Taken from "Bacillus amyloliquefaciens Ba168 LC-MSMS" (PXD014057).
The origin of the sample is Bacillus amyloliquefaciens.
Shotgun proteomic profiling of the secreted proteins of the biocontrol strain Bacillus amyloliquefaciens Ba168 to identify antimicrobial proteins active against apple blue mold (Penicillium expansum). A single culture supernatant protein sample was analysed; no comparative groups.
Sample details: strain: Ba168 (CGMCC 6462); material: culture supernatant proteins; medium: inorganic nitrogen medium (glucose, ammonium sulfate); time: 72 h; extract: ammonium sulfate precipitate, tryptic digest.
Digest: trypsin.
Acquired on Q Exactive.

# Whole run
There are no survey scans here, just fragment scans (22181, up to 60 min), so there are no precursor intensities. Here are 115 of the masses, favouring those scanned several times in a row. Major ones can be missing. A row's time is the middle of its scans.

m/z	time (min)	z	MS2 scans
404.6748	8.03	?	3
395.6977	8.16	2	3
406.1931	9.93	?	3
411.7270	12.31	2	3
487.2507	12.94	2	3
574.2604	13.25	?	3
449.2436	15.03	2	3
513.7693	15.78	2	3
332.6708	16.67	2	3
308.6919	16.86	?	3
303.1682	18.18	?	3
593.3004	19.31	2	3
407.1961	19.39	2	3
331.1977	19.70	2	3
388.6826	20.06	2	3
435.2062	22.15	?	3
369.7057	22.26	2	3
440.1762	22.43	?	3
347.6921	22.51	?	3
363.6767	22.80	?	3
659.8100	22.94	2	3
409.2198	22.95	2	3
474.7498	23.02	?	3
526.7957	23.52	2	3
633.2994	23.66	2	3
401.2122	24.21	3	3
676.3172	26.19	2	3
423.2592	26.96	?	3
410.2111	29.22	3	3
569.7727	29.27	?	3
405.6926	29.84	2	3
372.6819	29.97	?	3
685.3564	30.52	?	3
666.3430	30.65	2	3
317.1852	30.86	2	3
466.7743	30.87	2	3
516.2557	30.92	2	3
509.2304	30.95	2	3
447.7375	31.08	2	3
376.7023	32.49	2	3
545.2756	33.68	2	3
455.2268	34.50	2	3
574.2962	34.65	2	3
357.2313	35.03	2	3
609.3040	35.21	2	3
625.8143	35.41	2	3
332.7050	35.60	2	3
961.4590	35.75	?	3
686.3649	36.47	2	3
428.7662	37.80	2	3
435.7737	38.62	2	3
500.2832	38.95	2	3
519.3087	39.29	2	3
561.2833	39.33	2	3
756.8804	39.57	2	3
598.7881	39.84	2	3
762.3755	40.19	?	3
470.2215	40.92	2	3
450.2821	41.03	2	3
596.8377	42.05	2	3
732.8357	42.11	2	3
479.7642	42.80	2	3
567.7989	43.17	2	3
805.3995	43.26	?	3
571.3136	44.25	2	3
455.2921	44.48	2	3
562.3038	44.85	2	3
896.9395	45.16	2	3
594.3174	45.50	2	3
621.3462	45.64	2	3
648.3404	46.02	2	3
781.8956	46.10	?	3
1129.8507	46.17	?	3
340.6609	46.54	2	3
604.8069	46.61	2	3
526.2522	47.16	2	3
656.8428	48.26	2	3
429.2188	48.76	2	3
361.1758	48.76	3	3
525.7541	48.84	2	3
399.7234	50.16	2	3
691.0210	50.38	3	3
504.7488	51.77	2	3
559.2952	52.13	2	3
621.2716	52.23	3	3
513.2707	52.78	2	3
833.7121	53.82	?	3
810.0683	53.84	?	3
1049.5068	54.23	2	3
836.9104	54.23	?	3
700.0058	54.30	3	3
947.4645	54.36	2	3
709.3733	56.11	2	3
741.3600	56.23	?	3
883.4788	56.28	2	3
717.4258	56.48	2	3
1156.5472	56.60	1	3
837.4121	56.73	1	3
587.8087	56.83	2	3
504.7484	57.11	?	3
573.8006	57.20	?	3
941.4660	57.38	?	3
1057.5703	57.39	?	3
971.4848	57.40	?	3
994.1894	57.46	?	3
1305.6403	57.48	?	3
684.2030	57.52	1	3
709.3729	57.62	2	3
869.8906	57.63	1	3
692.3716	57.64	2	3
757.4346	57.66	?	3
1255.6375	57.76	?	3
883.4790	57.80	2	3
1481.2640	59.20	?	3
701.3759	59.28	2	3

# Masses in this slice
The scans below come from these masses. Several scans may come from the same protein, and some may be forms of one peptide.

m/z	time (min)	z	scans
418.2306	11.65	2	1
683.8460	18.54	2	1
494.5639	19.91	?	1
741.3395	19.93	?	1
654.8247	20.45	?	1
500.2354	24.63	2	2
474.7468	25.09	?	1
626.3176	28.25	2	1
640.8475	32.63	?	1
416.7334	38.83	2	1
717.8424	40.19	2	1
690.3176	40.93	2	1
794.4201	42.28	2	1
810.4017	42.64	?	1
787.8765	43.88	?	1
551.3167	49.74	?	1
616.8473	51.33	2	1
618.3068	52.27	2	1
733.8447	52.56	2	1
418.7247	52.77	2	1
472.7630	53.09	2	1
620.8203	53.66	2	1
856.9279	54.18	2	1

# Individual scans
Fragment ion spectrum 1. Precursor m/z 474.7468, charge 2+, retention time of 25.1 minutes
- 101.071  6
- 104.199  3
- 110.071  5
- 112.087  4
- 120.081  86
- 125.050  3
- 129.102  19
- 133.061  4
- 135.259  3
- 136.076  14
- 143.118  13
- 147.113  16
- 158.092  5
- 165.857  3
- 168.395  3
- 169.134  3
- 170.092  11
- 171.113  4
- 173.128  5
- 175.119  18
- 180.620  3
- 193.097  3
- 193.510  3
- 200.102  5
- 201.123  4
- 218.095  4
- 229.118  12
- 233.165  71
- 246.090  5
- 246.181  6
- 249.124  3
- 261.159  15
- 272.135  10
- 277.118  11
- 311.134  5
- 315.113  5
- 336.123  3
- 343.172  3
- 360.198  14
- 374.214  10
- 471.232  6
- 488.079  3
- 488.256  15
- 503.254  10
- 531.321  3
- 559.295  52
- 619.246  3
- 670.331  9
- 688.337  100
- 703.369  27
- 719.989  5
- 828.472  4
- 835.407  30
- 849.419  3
Matched peaks:
175.119,y1 +R
360.198,y3 +AN
488.256,y4 +Q
559.295,y5 +A
688.337,y6 +E
835.407,y7 +F
261.159,b2 +LF
158.092,y1-NH3
272.135,y2-NH3
343.172,y3-NH3
471.232,y4-NH3
670.331,y6-H2O
233.165,a2
200.102,internal-AQ
249.124,internal-FE-CO
277.118,internal-FE
101.071,immonium Q
112.087,immonium R-NH3
120.081,immonium F
Peptide call: LFEAQANR [0.98]
Protein: Surfactin synthetase B (srfAB, Q70KJ6)

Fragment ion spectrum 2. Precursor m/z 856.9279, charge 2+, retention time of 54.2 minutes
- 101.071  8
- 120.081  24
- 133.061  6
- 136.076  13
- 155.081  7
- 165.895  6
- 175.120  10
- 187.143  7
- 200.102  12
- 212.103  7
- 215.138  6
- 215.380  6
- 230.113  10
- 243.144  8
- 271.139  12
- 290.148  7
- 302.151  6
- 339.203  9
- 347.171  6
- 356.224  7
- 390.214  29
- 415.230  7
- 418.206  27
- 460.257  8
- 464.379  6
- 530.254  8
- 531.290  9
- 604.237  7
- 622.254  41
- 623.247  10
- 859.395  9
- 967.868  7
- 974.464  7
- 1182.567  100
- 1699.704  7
Matched peaks:
175.120,y1 +R
530.254,y4 +PEE
1182.567,y10
200.102,b3 +AGA
271.139,b4 +A
418.206,b5 +F
531.290,b6 +L
101.071,a2
243.144,a4
390.214,a5
290.148,internal-AAF
347.171,internal-GAAF
120.081,immonium F
Peptide call: AGAAFLPIDPETPEER [0.90]
Protein: Surfactin synthetase B (srfAB, Q70KJ6)

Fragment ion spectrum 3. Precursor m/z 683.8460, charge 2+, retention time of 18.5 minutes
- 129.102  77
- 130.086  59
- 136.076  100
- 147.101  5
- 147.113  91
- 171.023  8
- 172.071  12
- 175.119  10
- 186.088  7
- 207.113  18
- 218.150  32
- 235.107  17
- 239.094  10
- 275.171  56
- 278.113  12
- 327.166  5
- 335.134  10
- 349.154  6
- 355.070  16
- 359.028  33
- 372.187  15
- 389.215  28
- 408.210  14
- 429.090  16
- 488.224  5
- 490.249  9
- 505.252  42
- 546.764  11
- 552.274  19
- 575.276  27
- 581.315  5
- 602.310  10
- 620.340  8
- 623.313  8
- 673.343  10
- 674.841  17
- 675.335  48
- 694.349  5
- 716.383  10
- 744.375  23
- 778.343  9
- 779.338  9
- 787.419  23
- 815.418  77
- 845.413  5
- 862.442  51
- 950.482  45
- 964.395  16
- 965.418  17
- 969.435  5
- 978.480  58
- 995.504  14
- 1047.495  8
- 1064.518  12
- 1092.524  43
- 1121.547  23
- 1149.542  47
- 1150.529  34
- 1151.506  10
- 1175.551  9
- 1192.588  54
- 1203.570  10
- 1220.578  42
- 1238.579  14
Matched peaks:
147.113,y1 +K
218.150,y2 +A
275.171,y3 +G
389.215,y4 +N
552.274,y5 +Y
623.313,y6 +A
694.349,y7 +A
862.442,y9 +PA
235.107,b2 +YA
349.154,b3 +N
505.252,b4 +R
602.310,b5 +P
673.343,b6 +A
744.375,b7 +A
815.418,b8 +A
408.210,b8²⁺
978.480,b9 +Y
1092.524,b10 +N
546.764,b10²⁺
1149.542,b11 +G
575.276,b11²⁺
1220.578,b12 +A
129.102,y1-H2O
130.086,y1-NH3
372.187,y4-NH3
845.413,y9-NH3
488.224,b4-NH3
207.113,a2
716.383,a7
787.419,a8
950.482,a9
1121.547,a11
1192.588,a12
674.841,precursor-H2O²⁺
675.335,precursor-NH3²⁺
172.071,internal-NG
186.088,internal-AN
278.113,internal-YN
335.134,internal-YNG
136.076,immonium Y
Peptide call: YANRPAAAYNGAK [0.99]
Protein: Surfactin synthetase B (srfAB, Q70KJ6)

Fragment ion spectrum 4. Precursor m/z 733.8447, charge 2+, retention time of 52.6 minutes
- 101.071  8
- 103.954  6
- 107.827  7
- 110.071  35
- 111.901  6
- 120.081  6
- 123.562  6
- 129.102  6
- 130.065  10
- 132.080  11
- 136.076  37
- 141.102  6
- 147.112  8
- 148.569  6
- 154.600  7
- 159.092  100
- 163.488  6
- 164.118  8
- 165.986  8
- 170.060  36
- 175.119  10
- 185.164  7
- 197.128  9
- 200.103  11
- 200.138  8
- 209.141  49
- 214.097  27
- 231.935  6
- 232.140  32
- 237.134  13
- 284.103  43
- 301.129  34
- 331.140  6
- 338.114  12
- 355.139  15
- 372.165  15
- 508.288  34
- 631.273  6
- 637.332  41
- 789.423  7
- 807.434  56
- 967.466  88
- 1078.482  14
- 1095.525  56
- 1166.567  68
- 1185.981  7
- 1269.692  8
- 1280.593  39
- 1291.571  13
Matched peaks:
175.119,y1 +R
232.140,y2 +G
508.288,y4 +YI
637.332,y5 +E
807.434,y7 +GI
967.466,y8 +C(+57.02)
1095.525,y9 +Q
1166.567,y10 +A
1280.593,y11 +N
301.129,b2 +WN
372.165,b3 +A
789.423,y7-H2O
284.103,b2-NH3
355.139,b3-NH3
200.103,internal-AQ
331.140,internal-C(+57.02)GI
101.071,immonium Q
136.076,immonium Y
159.092,immonium W
Peptide call: WNAQC(+57.02)GIEYIGR [0.99]
Protein: Surfactin synthetase B (srfAB, Q70KJ6)

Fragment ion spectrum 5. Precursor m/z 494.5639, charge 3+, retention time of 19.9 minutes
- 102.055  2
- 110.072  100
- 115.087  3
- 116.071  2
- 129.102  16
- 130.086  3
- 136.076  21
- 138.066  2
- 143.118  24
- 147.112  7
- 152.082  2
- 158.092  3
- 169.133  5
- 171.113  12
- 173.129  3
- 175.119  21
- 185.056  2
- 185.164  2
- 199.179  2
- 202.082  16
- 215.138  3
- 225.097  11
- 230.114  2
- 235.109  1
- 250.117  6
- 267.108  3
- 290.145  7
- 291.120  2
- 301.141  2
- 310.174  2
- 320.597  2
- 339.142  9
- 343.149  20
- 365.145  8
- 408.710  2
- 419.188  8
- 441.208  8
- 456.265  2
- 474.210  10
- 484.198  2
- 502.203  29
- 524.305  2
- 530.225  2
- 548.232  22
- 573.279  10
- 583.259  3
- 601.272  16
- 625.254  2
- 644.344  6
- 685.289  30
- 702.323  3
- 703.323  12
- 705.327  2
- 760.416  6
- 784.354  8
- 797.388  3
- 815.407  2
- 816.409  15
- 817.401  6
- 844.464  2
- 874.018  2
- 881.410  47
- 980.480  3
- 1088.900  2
Matched peaks:
175.119,y1 +R
290.145,y2 +D
419.188,y3 +E
548.232,y4 +E
685.289,y5 +H
343.149,y5²⁺
784.354,y6 +V
881.410,y7 +P
441.208,y7²⁺
980.480,y8 +V
225.097,b2 +HS
339.142,b3 +N
502.203,b4 +Y
601.272,b5 +V
301.141,b5²⁺
797.388,b7 +PV
158.092,y1-NH3
530.225,y4-H2O
484.198,b4-H2O
583.259,b5-H2O
474.210,a4
573.279,a5
202.082,internal-SN
267.108,internal-HE
365.145,internal-SNY
102.055,immonium E
110.072,immonium H
136.076,immonium Y
Peptide call: HSNYVPVHEEDR [0.99]
Protein: Surfactin synthetase B (srfAB, Q70KJ6)

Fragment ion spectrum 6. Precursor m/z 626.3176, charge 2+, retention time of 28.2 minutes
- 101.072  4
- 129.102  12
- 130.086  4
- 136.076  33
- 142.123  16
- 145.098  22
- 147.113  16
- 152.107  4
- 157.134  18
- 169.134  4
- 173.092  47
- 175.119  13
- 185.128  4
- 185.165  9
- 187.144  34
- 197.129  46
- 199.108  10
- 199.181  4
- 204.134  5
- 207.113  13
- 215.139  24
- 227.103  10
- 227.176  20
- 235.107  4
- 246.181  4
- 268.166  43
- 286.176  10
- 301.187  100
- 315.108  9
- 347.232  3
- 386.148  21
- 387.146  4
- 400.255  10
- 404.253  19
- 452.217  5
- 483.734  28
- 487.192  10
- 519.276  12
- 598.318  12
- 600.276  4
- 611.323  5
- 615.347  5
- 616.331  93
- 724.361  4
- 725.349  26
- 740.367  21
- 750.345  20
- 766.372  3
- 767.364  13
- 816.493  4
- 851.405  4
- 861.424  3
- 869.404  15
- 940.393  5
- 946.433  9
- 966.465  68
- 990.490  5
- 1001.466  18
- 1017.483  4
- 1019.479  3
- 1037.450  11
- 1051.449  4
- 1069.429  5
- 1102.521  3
Matched peaks:
175.119,y1 +R
611.323,y5
740.367,y6 +E
869.404,y7 +E
966.465,y8 +P
483.734,y8²⁺
173.092,b2 +TA
286.176,b3 +L
851.405,y7-H2O
268.166,b3-H2O
145.098,a2
Peptide call: TALPEEEAVHR [0.99]
Protein: Surfactin synthetase B (srfAB, Q70KJ6)

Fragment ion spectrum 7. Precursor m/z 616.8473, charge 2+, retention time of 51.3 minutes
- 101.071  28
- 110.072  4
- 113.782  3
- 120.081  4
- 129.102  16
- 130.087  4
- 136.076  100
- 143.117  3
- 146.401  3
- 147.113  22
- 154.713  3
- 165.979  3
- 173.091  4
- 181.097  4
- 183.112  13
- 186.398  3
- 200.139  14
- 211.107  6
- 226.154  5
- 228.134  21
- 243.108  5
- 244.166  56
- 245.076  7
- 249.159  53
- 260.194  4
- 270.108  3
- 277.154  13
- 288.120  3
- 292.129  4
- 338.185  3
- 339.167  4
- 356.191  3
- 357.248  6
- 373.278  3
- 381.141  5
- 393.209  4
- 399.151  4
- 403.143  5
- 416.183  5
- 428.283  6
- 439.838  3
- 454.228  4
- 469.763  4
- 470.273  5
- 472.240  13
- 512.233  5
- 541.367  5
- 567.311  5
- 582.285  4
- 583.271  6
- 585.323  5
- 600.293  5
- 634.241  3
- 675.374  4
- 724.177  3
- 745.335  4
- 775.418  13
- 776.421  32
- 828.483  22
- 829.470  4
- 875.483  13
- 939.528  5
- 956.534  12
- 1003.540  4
Matched peaks:
147.113,y1 +K
244.166,y2 +P
357.248,y3 +L
428.283,y4 +A
541.367,y5 +L
828.483,y8 +GTE
956.534,y9 +Q
277.154,b2 +LY
129.102,y1-H2O
130.087,y1-NH3
226.154,y2-H2O
939.528,y9-NH3
469.763,y9-H2O²⁺
249.159,a2
270.108,internal-GTE-H2O
288.120,internal-GTE
292.129,internal-YQ
101.071,immonium Q
136.076,immonium Y
Peptide call: LYQGTELALPK [0.99]
Protein: Surfactin synthetase B (srfAB, Q70KJ6)

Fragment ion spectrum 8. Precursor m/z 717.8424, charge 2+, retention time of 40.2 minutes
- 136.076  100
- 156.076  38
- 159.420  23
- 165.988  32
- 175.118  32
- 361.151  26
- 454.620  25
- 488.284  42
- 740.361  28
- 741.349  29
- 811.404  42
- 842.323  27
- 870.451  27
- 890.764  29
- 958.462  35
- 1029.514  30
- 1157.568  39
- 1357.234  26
Matched peaks:
175.118,y1 +R
488.284,y4 +AIE
740.361,y6 +HD
811.404,y7 +A
958.462,y8 +F
1029.514,y9 +A
1157.568,y11 +GA
136.076,immonium Y
Peptide call: YNGAAFAHDAIER [0.99]
Protein: Surfactin synthetase B (srfAB, Q70KJ6)

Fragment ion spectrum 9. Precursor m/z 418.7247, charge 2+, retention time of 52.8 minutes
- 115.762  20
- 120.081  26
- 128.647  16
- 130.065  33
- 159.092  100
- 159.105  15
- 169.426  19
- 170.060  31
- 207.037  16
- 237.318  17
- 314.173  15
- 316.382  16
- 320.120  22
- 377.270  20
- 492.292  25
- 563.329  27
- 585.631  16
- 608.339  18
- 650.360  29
Matched peaks:
492.292,y4
563.329,y5 +A
650.360,y6 +S
120.081,immonium F
159.092,immonium W
Peptide call: WSAGFLR [0.98]
Protein: Surfactin synthetase B (srfAB, Q70KJ6)

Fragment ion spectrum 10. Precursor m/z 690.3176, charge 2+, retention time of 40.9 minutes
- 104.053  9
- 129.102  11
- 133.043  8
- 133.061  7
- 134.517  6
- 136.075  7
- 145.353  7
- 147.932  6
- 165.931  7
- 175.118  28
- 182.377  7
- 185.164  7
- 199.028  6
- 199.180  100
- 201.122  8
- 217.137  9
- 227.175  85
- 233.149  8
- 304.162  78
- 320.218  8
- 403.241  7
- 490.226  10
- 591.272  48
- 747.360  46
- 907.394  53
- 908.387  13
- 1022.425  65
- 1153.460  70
Matched peaks:
175.118,y1 +R
304.162,y2 +E
490.226,y4 +AD
591.272,y5 +T
747.360,y7 +GV
907.394,y8 +C(+57.02)
1022.425,y9 +D
1153.460,y10 +M
227.175,b2 +IL
199.180,a2
201.122,internal-VT
104.053,immonium M
133.043,immonium C(cam)
Peptide call: ILMDC(+57.02)GVTADER [0.99]
Protein: Surfactin synthetase B (srfAB, Q70KJ6)

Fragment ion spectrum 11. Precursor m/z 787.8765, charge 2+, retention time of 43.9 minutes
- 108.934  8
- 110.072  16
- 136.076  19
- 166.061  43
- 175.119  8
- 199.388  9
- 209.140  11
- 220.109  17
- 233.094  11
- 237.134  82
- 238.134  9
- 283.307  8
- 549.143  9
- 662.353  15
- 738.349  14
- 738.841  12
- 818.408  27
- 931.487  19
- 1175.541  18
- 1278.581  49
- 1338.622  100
Matched peaks:
175.119,y1 +R
818.408,y7
931.487,y8 +I
1175.541,y10 +ED
1338.622,y11 +Y
738.349,y12²⁺ +H
237.134,b2 +VH
209.140,a2
110.072,immonium H
136.076,immonium Y
Peptide call: VHYEDISQLDEAR [0.99]
Protein: Surfactin synthetase B (srfAB, Q70KJ6)

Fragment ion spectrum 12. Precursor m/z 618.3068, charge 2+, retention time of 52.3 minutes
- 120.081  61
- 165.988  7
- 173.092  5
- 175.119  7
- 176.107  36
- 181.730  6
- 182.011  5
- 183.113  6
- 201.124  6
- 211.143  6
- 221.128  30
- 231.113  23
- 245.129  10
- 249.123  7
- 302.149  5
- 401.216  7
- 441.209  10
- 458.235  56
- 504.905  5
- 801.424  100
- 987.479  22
Matched peaks:
175.119,y1 +R
458.235,y4 +PGE
801.424,y7 +PFV
401.216,y7²⁺
987.479,y9 +AD
249.123,b2 +FT
441.209,y4-NH3
231.113,b2-H2O
302.149,b3-H2O
221.128,a2
173.092,internal-TA
245.129,internal-PF
120.081,immonium F
Peptide call: FTADPFVPGER [0.90]
Protein: Surfactin synthetase B (srfAB, Q70KJ6)

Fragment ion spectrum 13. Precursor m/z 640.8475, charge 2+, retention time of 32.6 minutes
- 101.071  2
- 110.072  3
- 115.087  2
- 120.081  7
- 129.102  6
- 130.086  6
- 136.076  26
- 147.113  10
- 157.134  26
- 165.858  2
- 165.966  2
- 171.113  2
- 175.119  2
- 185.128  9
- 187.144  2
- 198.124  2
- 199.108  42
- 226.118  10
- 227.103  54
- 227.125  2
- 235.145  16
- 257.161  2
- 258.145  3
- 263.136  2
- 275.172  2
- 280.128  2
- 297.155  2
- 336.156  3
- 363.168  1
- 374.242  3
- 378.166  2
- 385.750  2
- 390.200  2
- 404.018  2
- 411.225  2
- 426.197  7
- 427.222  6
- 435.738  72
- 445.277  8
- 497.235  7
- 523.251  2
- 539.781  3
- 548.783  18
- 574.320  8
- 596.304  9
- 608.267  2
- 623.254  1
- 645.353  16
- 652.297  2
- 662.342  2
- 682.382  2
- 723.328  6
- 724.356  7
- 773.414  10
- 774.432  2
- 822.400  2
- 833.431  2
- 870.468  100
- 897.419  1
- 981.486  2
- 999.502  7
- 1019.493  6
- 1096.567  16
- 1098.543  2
Matched peaks:
147.113,y1 +K
275.172,y2 +Q
374.242,y3 +V
445.277,y4 +A
574.320,y5 +E
645.353,y6 +A
773.414,y7 +Q
870.468,y8 +P
435.738,y8²⁺
999.502,y9 +E
1096.567,y10 +P
548.783,y10²⁺
185.128,b2 +AL
411.225,b4 +PE
129.102,y1-H2O
130.086,y1-NH3
257.161,y2-H2O
258.145,y2-NH3
427.222,y8-NH3²⁺
539.781,y10-H2O²⁺
157.134,a2
171.113,internal-AV
198.124,internal-PQ-CO
199.108,internal-PE-CO
226.118,internal-PQ
227.103,internal-PE
297.155,internal-PQA
426.197,internal-EPQA
497.235,internal-PQAEA
523.251,internal-PEPQA
596.304,internal-PQAEAV
652.297,internal-PEPQAE
101.071,immonium Q
Peptide call: ALPEPQAEAVQK [0.99]
Protein: Surfactin synthetase B (srfAB, Q70KJ6)

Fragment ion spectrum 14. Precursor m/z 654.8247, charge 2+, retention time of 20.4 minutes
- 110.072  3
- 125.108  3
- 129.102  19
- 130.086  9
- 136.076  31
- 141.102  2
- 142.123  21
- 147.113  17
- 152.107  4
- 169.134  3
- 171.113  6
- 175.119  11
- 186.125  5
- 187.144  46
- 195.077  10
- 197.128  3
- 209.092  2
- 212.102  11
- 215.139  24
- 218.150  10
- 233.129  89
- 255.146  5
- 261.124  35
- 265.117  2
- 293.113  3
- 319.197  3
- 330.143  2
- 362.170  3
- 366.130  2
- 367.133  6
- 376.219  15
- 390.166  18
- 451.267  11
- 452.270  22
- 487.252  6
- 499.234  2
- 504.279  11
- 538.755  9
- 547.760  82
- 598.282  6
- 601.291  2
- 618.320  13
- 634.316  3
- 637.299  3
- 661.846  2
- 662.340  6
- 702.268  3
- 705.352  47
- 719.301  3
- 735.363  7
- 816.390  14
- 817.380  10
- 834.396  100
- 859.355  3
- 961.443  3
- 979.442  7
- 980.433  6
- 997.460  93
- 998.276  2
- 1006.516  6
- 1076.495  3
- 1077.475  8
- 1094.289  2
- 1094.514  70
Matched peaks:
147.113,y1 +K
218.150,y2 +A
319.197,y3 +T
376.219,y4 +G
504.279,y5 +Q
618.320,y6 +N
705.352,y7 +S
834.396,y8 +E
997.460,y9 +Y
499.234,y9²⁺
1094.514,y10 +P
547.760,y10²⁺
598.282,y11²⁺ +T
215.139,b2 +IT
129.102,y1-H2O
130.086,y1-NH3
487.252,y5-NH3
601.291,y6-NH3
816.390,y8-H2O
979.442,y9-H2O
980.433,y9-NH3
1076.495,y10-H2O
1077.475,y10-NH3
538.755,y10-H2O²⁺
197.128,b2-H2O
187.144,a2
233.129,internal-PY-CO
261.124,internal-PY
265.117,internal-YE-CO
293.113,internal-YE
330.143,internal-SNQ
362.170,internal-TPY
390.166,internal-PYE
719.301,internal-PYESNQ
136.076,immonium Y
Peptide call: ITPYESNQGTAK [0.99]
Protein: Surfactin synthetase B (srfAB, Q70KJ6)

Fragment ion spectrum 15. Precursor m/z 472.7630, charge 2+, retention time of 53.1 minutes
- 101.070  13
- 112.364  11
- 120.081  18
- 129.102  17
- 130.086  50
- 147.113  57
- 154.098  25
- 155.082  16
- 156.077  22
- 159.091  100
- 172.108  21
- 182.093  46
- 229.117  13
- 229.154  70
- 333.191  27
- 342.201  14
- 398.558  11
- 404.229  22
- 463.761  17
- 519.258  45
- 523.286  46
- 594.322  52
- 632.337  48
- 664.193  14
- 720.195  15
Matched peaks:
147.113,y1 +K
333.191,y2 +W
404.229,y3 +A
519.258,y4 +D
632.337,y5 +L
129.102,y1-H2O
130.086,y1-NH3
182.093,b2-H2O
523.286,b5-H2O
594.322,b6-H2O
101.070,a1
172.108,a2
463.761,precursor-H2O²⁺
229.117,internal-LD
342.201,internal-LLD
159.091,immonium W
Peptide call: QALLDAWK [0.95]
Protein: Surfactin synthetase B (srfAB, Q70KJ6)

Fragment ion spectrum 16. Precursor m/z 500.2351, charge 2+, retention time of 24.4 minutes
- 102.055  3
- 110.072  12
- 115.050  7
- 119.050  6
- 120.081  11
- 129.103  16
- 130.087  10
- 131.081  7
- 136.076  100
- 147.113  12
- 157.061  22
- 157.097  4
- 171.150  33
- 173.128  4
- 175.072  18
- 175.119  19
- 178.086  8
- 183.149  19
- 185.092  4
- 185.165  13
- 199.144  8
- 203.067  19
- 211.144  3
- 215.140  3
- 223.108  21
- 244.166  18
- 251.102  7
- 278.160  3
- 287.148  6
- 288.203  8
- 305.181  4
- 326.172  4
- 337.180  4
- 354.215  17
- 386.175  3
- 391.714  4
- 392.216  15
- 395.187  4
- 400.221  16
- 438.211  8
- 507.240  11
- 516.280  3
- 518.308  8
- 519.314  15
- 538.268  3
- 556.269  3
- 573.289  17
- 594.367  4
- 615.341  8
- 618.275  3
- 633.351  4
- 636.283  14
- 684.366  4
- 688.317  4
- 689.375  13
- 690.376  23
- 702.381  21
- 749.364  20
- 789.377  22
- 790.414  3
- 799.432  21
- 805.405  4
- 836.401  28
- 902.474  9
Matched peaks:
147.113,y1 +K
305.181,y3 +GT
392.216,y4 +S
507.240,y5 +D
636.283,y6 +E
749.364,y7 +L
836.401,y8 +S
251.102,b2 +YS
129.103,y1-H2O
130.087,y1-NH3
618.275,y6-H2O
223.108,a2
102.055,immonium E
136.076,immonium Y
Peptide call: YSLEDSGTK [0.99]
Protein: Surfactin synthetase B (srfAB, Q70KJ6)

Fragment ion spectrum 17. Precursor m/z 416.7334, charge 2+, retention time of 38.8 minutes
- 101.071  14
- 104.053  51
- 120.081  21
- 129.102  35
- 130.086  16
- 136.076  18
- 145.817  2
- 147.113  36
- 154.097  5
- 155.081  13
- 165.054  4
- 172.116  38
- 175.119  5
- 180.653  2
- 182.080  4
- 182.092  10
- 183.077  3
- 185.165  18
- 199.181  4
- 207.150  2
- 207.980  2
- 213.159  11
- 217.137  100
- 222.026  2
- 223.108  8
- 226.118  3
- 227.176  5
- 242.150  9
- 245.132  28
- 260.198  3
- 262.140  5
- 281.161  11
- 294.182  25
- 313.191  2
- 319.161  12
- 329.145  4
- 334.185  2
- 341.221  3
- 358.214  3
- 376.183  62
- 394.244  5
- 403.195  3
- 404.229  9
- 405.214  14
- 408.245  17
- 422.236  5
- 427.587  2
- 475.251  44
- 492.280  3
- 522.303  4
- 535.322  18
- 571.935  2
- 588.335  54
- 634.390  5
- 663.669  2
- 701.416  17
Matched peaks:
147.113,y1 +K
262.140,y2 +D
319.161,y3 +G
376.183,y4 +G
475.251,y5 +V
588.335,y6 +L
701.416,y7 +L
245.132,b2 +ML
358.214,b3 +L
129.102,y1-H2O
130.086,y1-NH3
217.137,a2
185.165,internal-LV-CO
199.181,internal-LL-CO
213.159,internal-LV
227.176,internal-LL
329.145,internal-VGGD
104.053,immonium M
Peptide call: MLLVGGDK [0.99]
Protein: Surfactin synthetase B (srfAB, Q70KJ6)

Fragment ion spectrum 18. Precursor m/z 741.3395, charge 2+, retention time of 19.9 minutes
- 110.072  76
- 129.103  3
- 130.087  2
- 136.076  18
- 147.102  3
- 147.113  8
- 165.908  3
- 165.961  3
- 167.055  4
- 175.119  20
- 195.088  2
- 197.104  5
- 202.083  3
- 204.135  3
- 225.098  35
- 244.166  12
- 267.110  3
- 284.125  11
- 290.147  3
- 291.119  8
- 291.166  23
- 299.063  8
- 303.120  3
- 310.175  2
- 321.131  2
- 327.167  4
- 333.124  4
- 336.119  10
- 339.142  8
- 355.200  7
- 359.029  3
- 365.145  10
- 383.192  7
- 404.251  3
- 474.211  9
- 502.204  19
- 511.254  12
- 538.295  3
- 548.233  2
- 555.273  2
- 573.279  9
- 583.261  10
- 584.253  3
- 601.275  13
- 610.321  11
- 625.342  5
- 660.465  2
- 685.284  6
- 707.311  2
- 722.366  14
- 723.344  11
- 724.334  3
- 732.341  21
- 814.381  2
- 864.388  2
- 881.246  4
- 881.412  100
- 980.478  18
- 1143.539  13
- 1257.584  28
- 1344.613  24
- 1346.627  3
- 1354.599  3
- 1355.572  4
The same neutral mass as scan 5, at another charge and at about the same time. Recurring here: scan 5's b4, b5, y1, y2, y4, y5, y7 and y8.
Matched peaks:
175.119,y1 +R
290.147,y2 +D
548.233,y4 +EE
685.284,y5 +H
881.412,y7 +PV
980.478,y8 +V
1143.539,y9 +Y
1257.584,y10 +N
1344.613,y11 +S
225.098,b2 +HS
339.142,b3 +N
502.204,b4 +Y
601.275,b5 +V
864.388,y7-NH3
321.131,b3-H2O
583.261,b5-H2O
584.253,b5-NH3
197.104,a2
474.211,a4
573.279,a5
732.341,precursor-H2O²⁺
202.083,internal-SN
267.110,internal-HE
365.145,internal-SNY
110.072,immonium H
136.076,immonium Y
Peptide call: HSNYVPVHEEDR [0.99]
Protein: Surfactin synthetase B (srfAB, Q70KJ6)

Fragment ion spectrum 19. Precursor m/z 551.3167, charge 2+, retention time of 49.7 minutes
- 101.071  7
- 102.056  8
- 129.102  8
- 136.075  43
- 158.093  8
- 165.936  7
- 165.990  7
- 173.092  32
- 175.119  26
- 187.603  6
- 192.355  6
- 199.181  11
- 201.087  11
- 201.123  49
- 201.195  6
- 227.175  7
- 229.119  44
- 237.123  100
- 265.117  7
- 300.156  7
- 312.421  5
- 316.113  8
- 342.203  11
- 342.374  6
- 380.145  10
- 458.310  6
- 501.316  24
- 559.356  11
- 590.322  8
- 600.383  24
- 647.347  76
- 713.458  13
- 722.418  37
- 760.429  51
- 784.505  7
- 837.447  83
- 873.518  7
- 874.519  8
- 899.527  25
Matched peaks:
175.119,y1 +R
590.322,y6
647.347,y7 +G
760.429,y8 +I
873.518,y9 +I
229.119,b2 +DI
342.203,b3 +I
158.093,y1-NH3
201.123,a2
Peptide call: DIIIGSVTAGR [0.99]
Protein: Surfactin synthetase B (srfAB, Q70KJ6)

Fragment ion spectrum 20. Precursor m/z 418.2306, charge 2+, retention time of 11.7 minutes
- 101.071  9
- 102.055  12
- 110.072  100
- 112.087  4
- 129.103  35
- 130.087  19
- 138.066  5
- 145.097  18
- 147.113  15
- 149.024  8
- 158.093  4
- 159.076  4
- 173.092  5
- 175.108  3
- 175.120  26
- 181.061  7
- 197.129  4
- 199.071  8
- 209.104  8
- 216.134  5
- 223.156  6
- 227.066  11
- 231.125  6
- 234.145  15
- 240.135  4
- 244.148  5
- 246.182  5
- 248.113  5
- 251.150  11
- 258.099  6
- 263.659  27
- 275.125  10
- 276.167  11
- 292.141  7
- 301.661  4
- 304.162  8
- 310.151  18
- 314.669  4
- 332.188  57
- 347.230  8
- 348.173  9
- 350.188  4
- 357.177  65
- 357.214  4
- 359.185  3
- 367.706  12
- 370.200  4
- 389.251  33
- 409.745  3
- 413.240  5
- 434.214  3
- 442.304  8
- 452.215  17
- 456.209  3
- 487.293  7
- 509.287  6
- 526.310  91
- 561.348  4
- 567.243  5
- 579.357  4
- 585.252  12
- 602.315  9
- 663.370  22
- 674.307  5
Matched peaks:
175.120,y1 +R
276.167,y2 +T
389.251,y3 +L
526.310,y4 +H
263.659,y4²⁺
663.370,y5 +H
332.188,y5²⁺
367.706,y6²⁺ +A
173.092,b2 +TA
310.151,b3 +H
158.093,y1-NH3
509.287,y4-NH3
292.141,b3-H2O
145.097,a2
209.104,internal-AH
223.156,internal-HL-CO
251.150,internal-HL
275.125,internal-HH
110.072,immonium H
112.087,immonium R-NH3
Peptide call: TAHHLTR [0.99]
Protein: Surfactin synthetase B (srfAB, Q70KJ6)

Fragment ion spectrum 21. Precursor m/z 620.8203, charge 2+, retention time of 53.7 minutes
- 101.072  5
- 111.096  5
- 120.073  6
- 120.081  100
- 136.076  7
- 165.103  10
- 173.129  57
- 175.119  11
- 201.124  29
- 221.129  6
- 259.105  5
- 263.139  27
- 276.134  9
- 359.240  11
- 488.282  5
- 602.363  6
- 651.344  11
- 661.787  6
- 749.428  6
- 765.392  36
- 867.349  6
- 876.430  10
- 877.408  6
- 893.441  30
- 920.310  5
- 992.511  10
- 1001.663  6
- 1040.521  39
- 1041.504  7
Matched peaks:
175.119,y1 +R
359.240,y3 +AL
488.282,y4 +E
651.344,y5 +Y
765.392,y6 +N
893.441,y7 +Q
1040.521,y8 +F
201.124,b2 +SL
876.430,y7-NH3
173.129,a2
276.134,internal-FQ
101.072,immonium Q
120.081,immonium F
136.076,immonium Y
Peptide call: SLFQNYEALR [0.99]
Protein: Surfactin synthetase B (srfAB, Q70KJ6)

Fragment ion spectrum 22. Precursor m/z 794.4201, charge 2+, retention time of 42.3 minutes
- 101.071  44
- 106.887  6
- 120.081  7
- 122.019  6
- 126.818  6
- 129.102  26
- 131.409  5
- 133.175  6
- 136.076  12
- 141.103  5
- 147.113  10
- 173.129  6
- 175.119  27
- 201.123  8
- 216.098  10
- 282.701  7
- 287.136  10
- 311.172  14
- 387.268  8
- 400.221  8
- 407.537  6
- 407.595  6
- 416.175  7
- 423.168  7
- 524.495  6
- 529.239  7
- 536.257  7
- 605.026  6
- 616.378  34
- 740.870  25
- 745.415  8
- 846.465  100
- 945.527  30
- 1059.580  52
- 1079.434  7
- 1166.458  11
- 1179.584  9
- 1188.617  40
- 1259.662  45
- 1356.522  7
Matched peaks:
175.119,y1 +R
387.268,y3 +VI
616.378,y6 +SAA
745.415,y7 +E
846.465,y8 +T
945.527,y9 +V
1059.580,y10 +N
1188.617,y11 +E
1259.662,y12 +A
201.123,b2 +IS
400.221,b4 +QA
311.172,b3-H2O
173.129,a2
216.098,internal-SQ
287.136,internal-SQA
416.175,internal-SQAE
101.071,immonium Q
Peptide call: ISQAENVTESAAVIR [0.99]
Protein: Surfactin synthetase B (srfAB, Q70KJ6)

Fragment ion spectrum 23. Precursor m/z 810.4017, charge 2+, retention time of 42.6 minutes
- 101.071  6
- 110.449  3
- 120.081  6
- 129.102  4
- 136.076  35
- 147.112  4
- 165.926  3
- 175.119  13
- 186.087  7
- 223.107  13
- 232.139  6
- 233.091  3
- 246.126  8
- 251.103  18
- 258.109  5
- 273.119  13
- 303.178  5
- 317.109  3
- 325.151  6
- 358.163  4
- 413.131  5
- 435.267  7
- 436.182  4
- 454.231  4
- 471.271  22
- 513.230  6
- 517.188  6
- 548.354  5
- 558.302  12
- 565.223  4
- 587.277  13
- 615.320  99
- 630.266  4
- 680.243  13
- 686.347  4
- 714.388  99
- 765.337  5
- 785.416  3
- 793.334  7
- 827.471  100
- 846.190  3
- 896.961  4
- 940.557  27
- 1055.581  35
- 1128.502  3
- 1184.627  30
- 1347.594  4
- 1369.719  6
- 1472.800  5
Matched peaks:
175.119,y1 +R
232.139,y2 +G
303.178,y3 +A
471.271,y5 +PA
558.302,y6 +S
615.320,y7 +G
714.388,y8 +V
827.471,y9 +I
940.557,y10 +I
1055.581,y11 +D
1184.627,y12 +E
1369.719,y14 +GQ
251.103,b2 +YS
436.182,b4 +GQ
565.223,b5 +E
793.334,b7 +DI
233.091,b2-H2O
223.107,a2
765.337,a7
186.087,internal-GQ
258.109,internal-QE
273.119,internal-SGQ
358.163,internal-EDI
101.071,immonium Q
136.076,immonium Y
Peptide call: YSGQEDIIVGSPAAGR [0.99]
Protein: Surfactin synthetase B (srfAB, Q70KJ6)

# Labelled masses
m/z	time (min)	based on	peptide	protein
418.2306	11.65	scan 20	TAHHLTR	srfAB
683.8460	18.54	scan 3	YANRPAAAYNGAK	srfAB
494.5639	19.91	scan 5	HSNYVPVHEEDR	srfAB
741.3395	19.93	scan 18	HSNYVPVHEEDR	srfAB
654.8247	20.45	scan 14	ITPYESNQGTAK	srfAB
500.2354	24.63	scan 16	YSLEDSGTK	srfAB
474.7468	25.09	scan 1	LFEAQANR	srfAB
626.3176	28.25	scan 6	TALPEEEAVHR	srfAB
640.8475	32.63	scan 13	ALPEPQAEAVQK	srfAB
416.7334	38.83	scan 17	MLLVGGDK	srfAB
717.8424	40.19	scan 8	YNGAAFAHDAIER	srfAB
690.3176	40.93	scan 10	ILMDC(+57.02)GVTADER	srfAB
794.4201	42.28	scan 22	ISQAENVTESAAVIR	srfAB
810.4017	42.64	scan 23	YSGQEDIIVGSPAAGR	srfAB
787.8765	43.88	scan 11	VHYEDISQLDEAR	srfAB
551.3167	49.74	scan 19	DIIIGSVTAGR	srfAB
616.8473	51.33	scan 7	LYQGTELALPK	srfAB
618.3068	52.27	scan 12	FTADPFVPGER	srfAB
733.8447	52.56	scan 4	WNAQC(+57.02)GIEYIGR	srfAB
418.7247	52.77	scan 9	WSAGFLR	srfAB
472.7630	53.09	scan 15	QALLDAWK	srfAB
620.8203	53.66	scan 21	SLFQNYEALR	srfAB
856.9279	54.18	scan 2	AGAAFLPIDPETPEER	srfAB

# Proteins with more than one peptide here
- Scans 1, 2, 3, 4, 5, 6, 7, 8, 9, 10, 11, 12, 13, 14, 15, 16, 17, 18, 19, 20, 21, 22 and 23: 22 peptides of Surfactin synthetase B (srfAB, Q70KJ6). These scans cover residues 87-99, 158-167, 404-423, 459-477, 637-648, 877-891, 950-961, 1200-1210, 1301-1316, 1569-1584, 1587-1595, 2350-2360, 2450-2461, 2494-2500, 2525-2532, 2555-2567, 2583-2594, 2803-2810, 2897-2907 and 2917-2928 of its 3586 residues.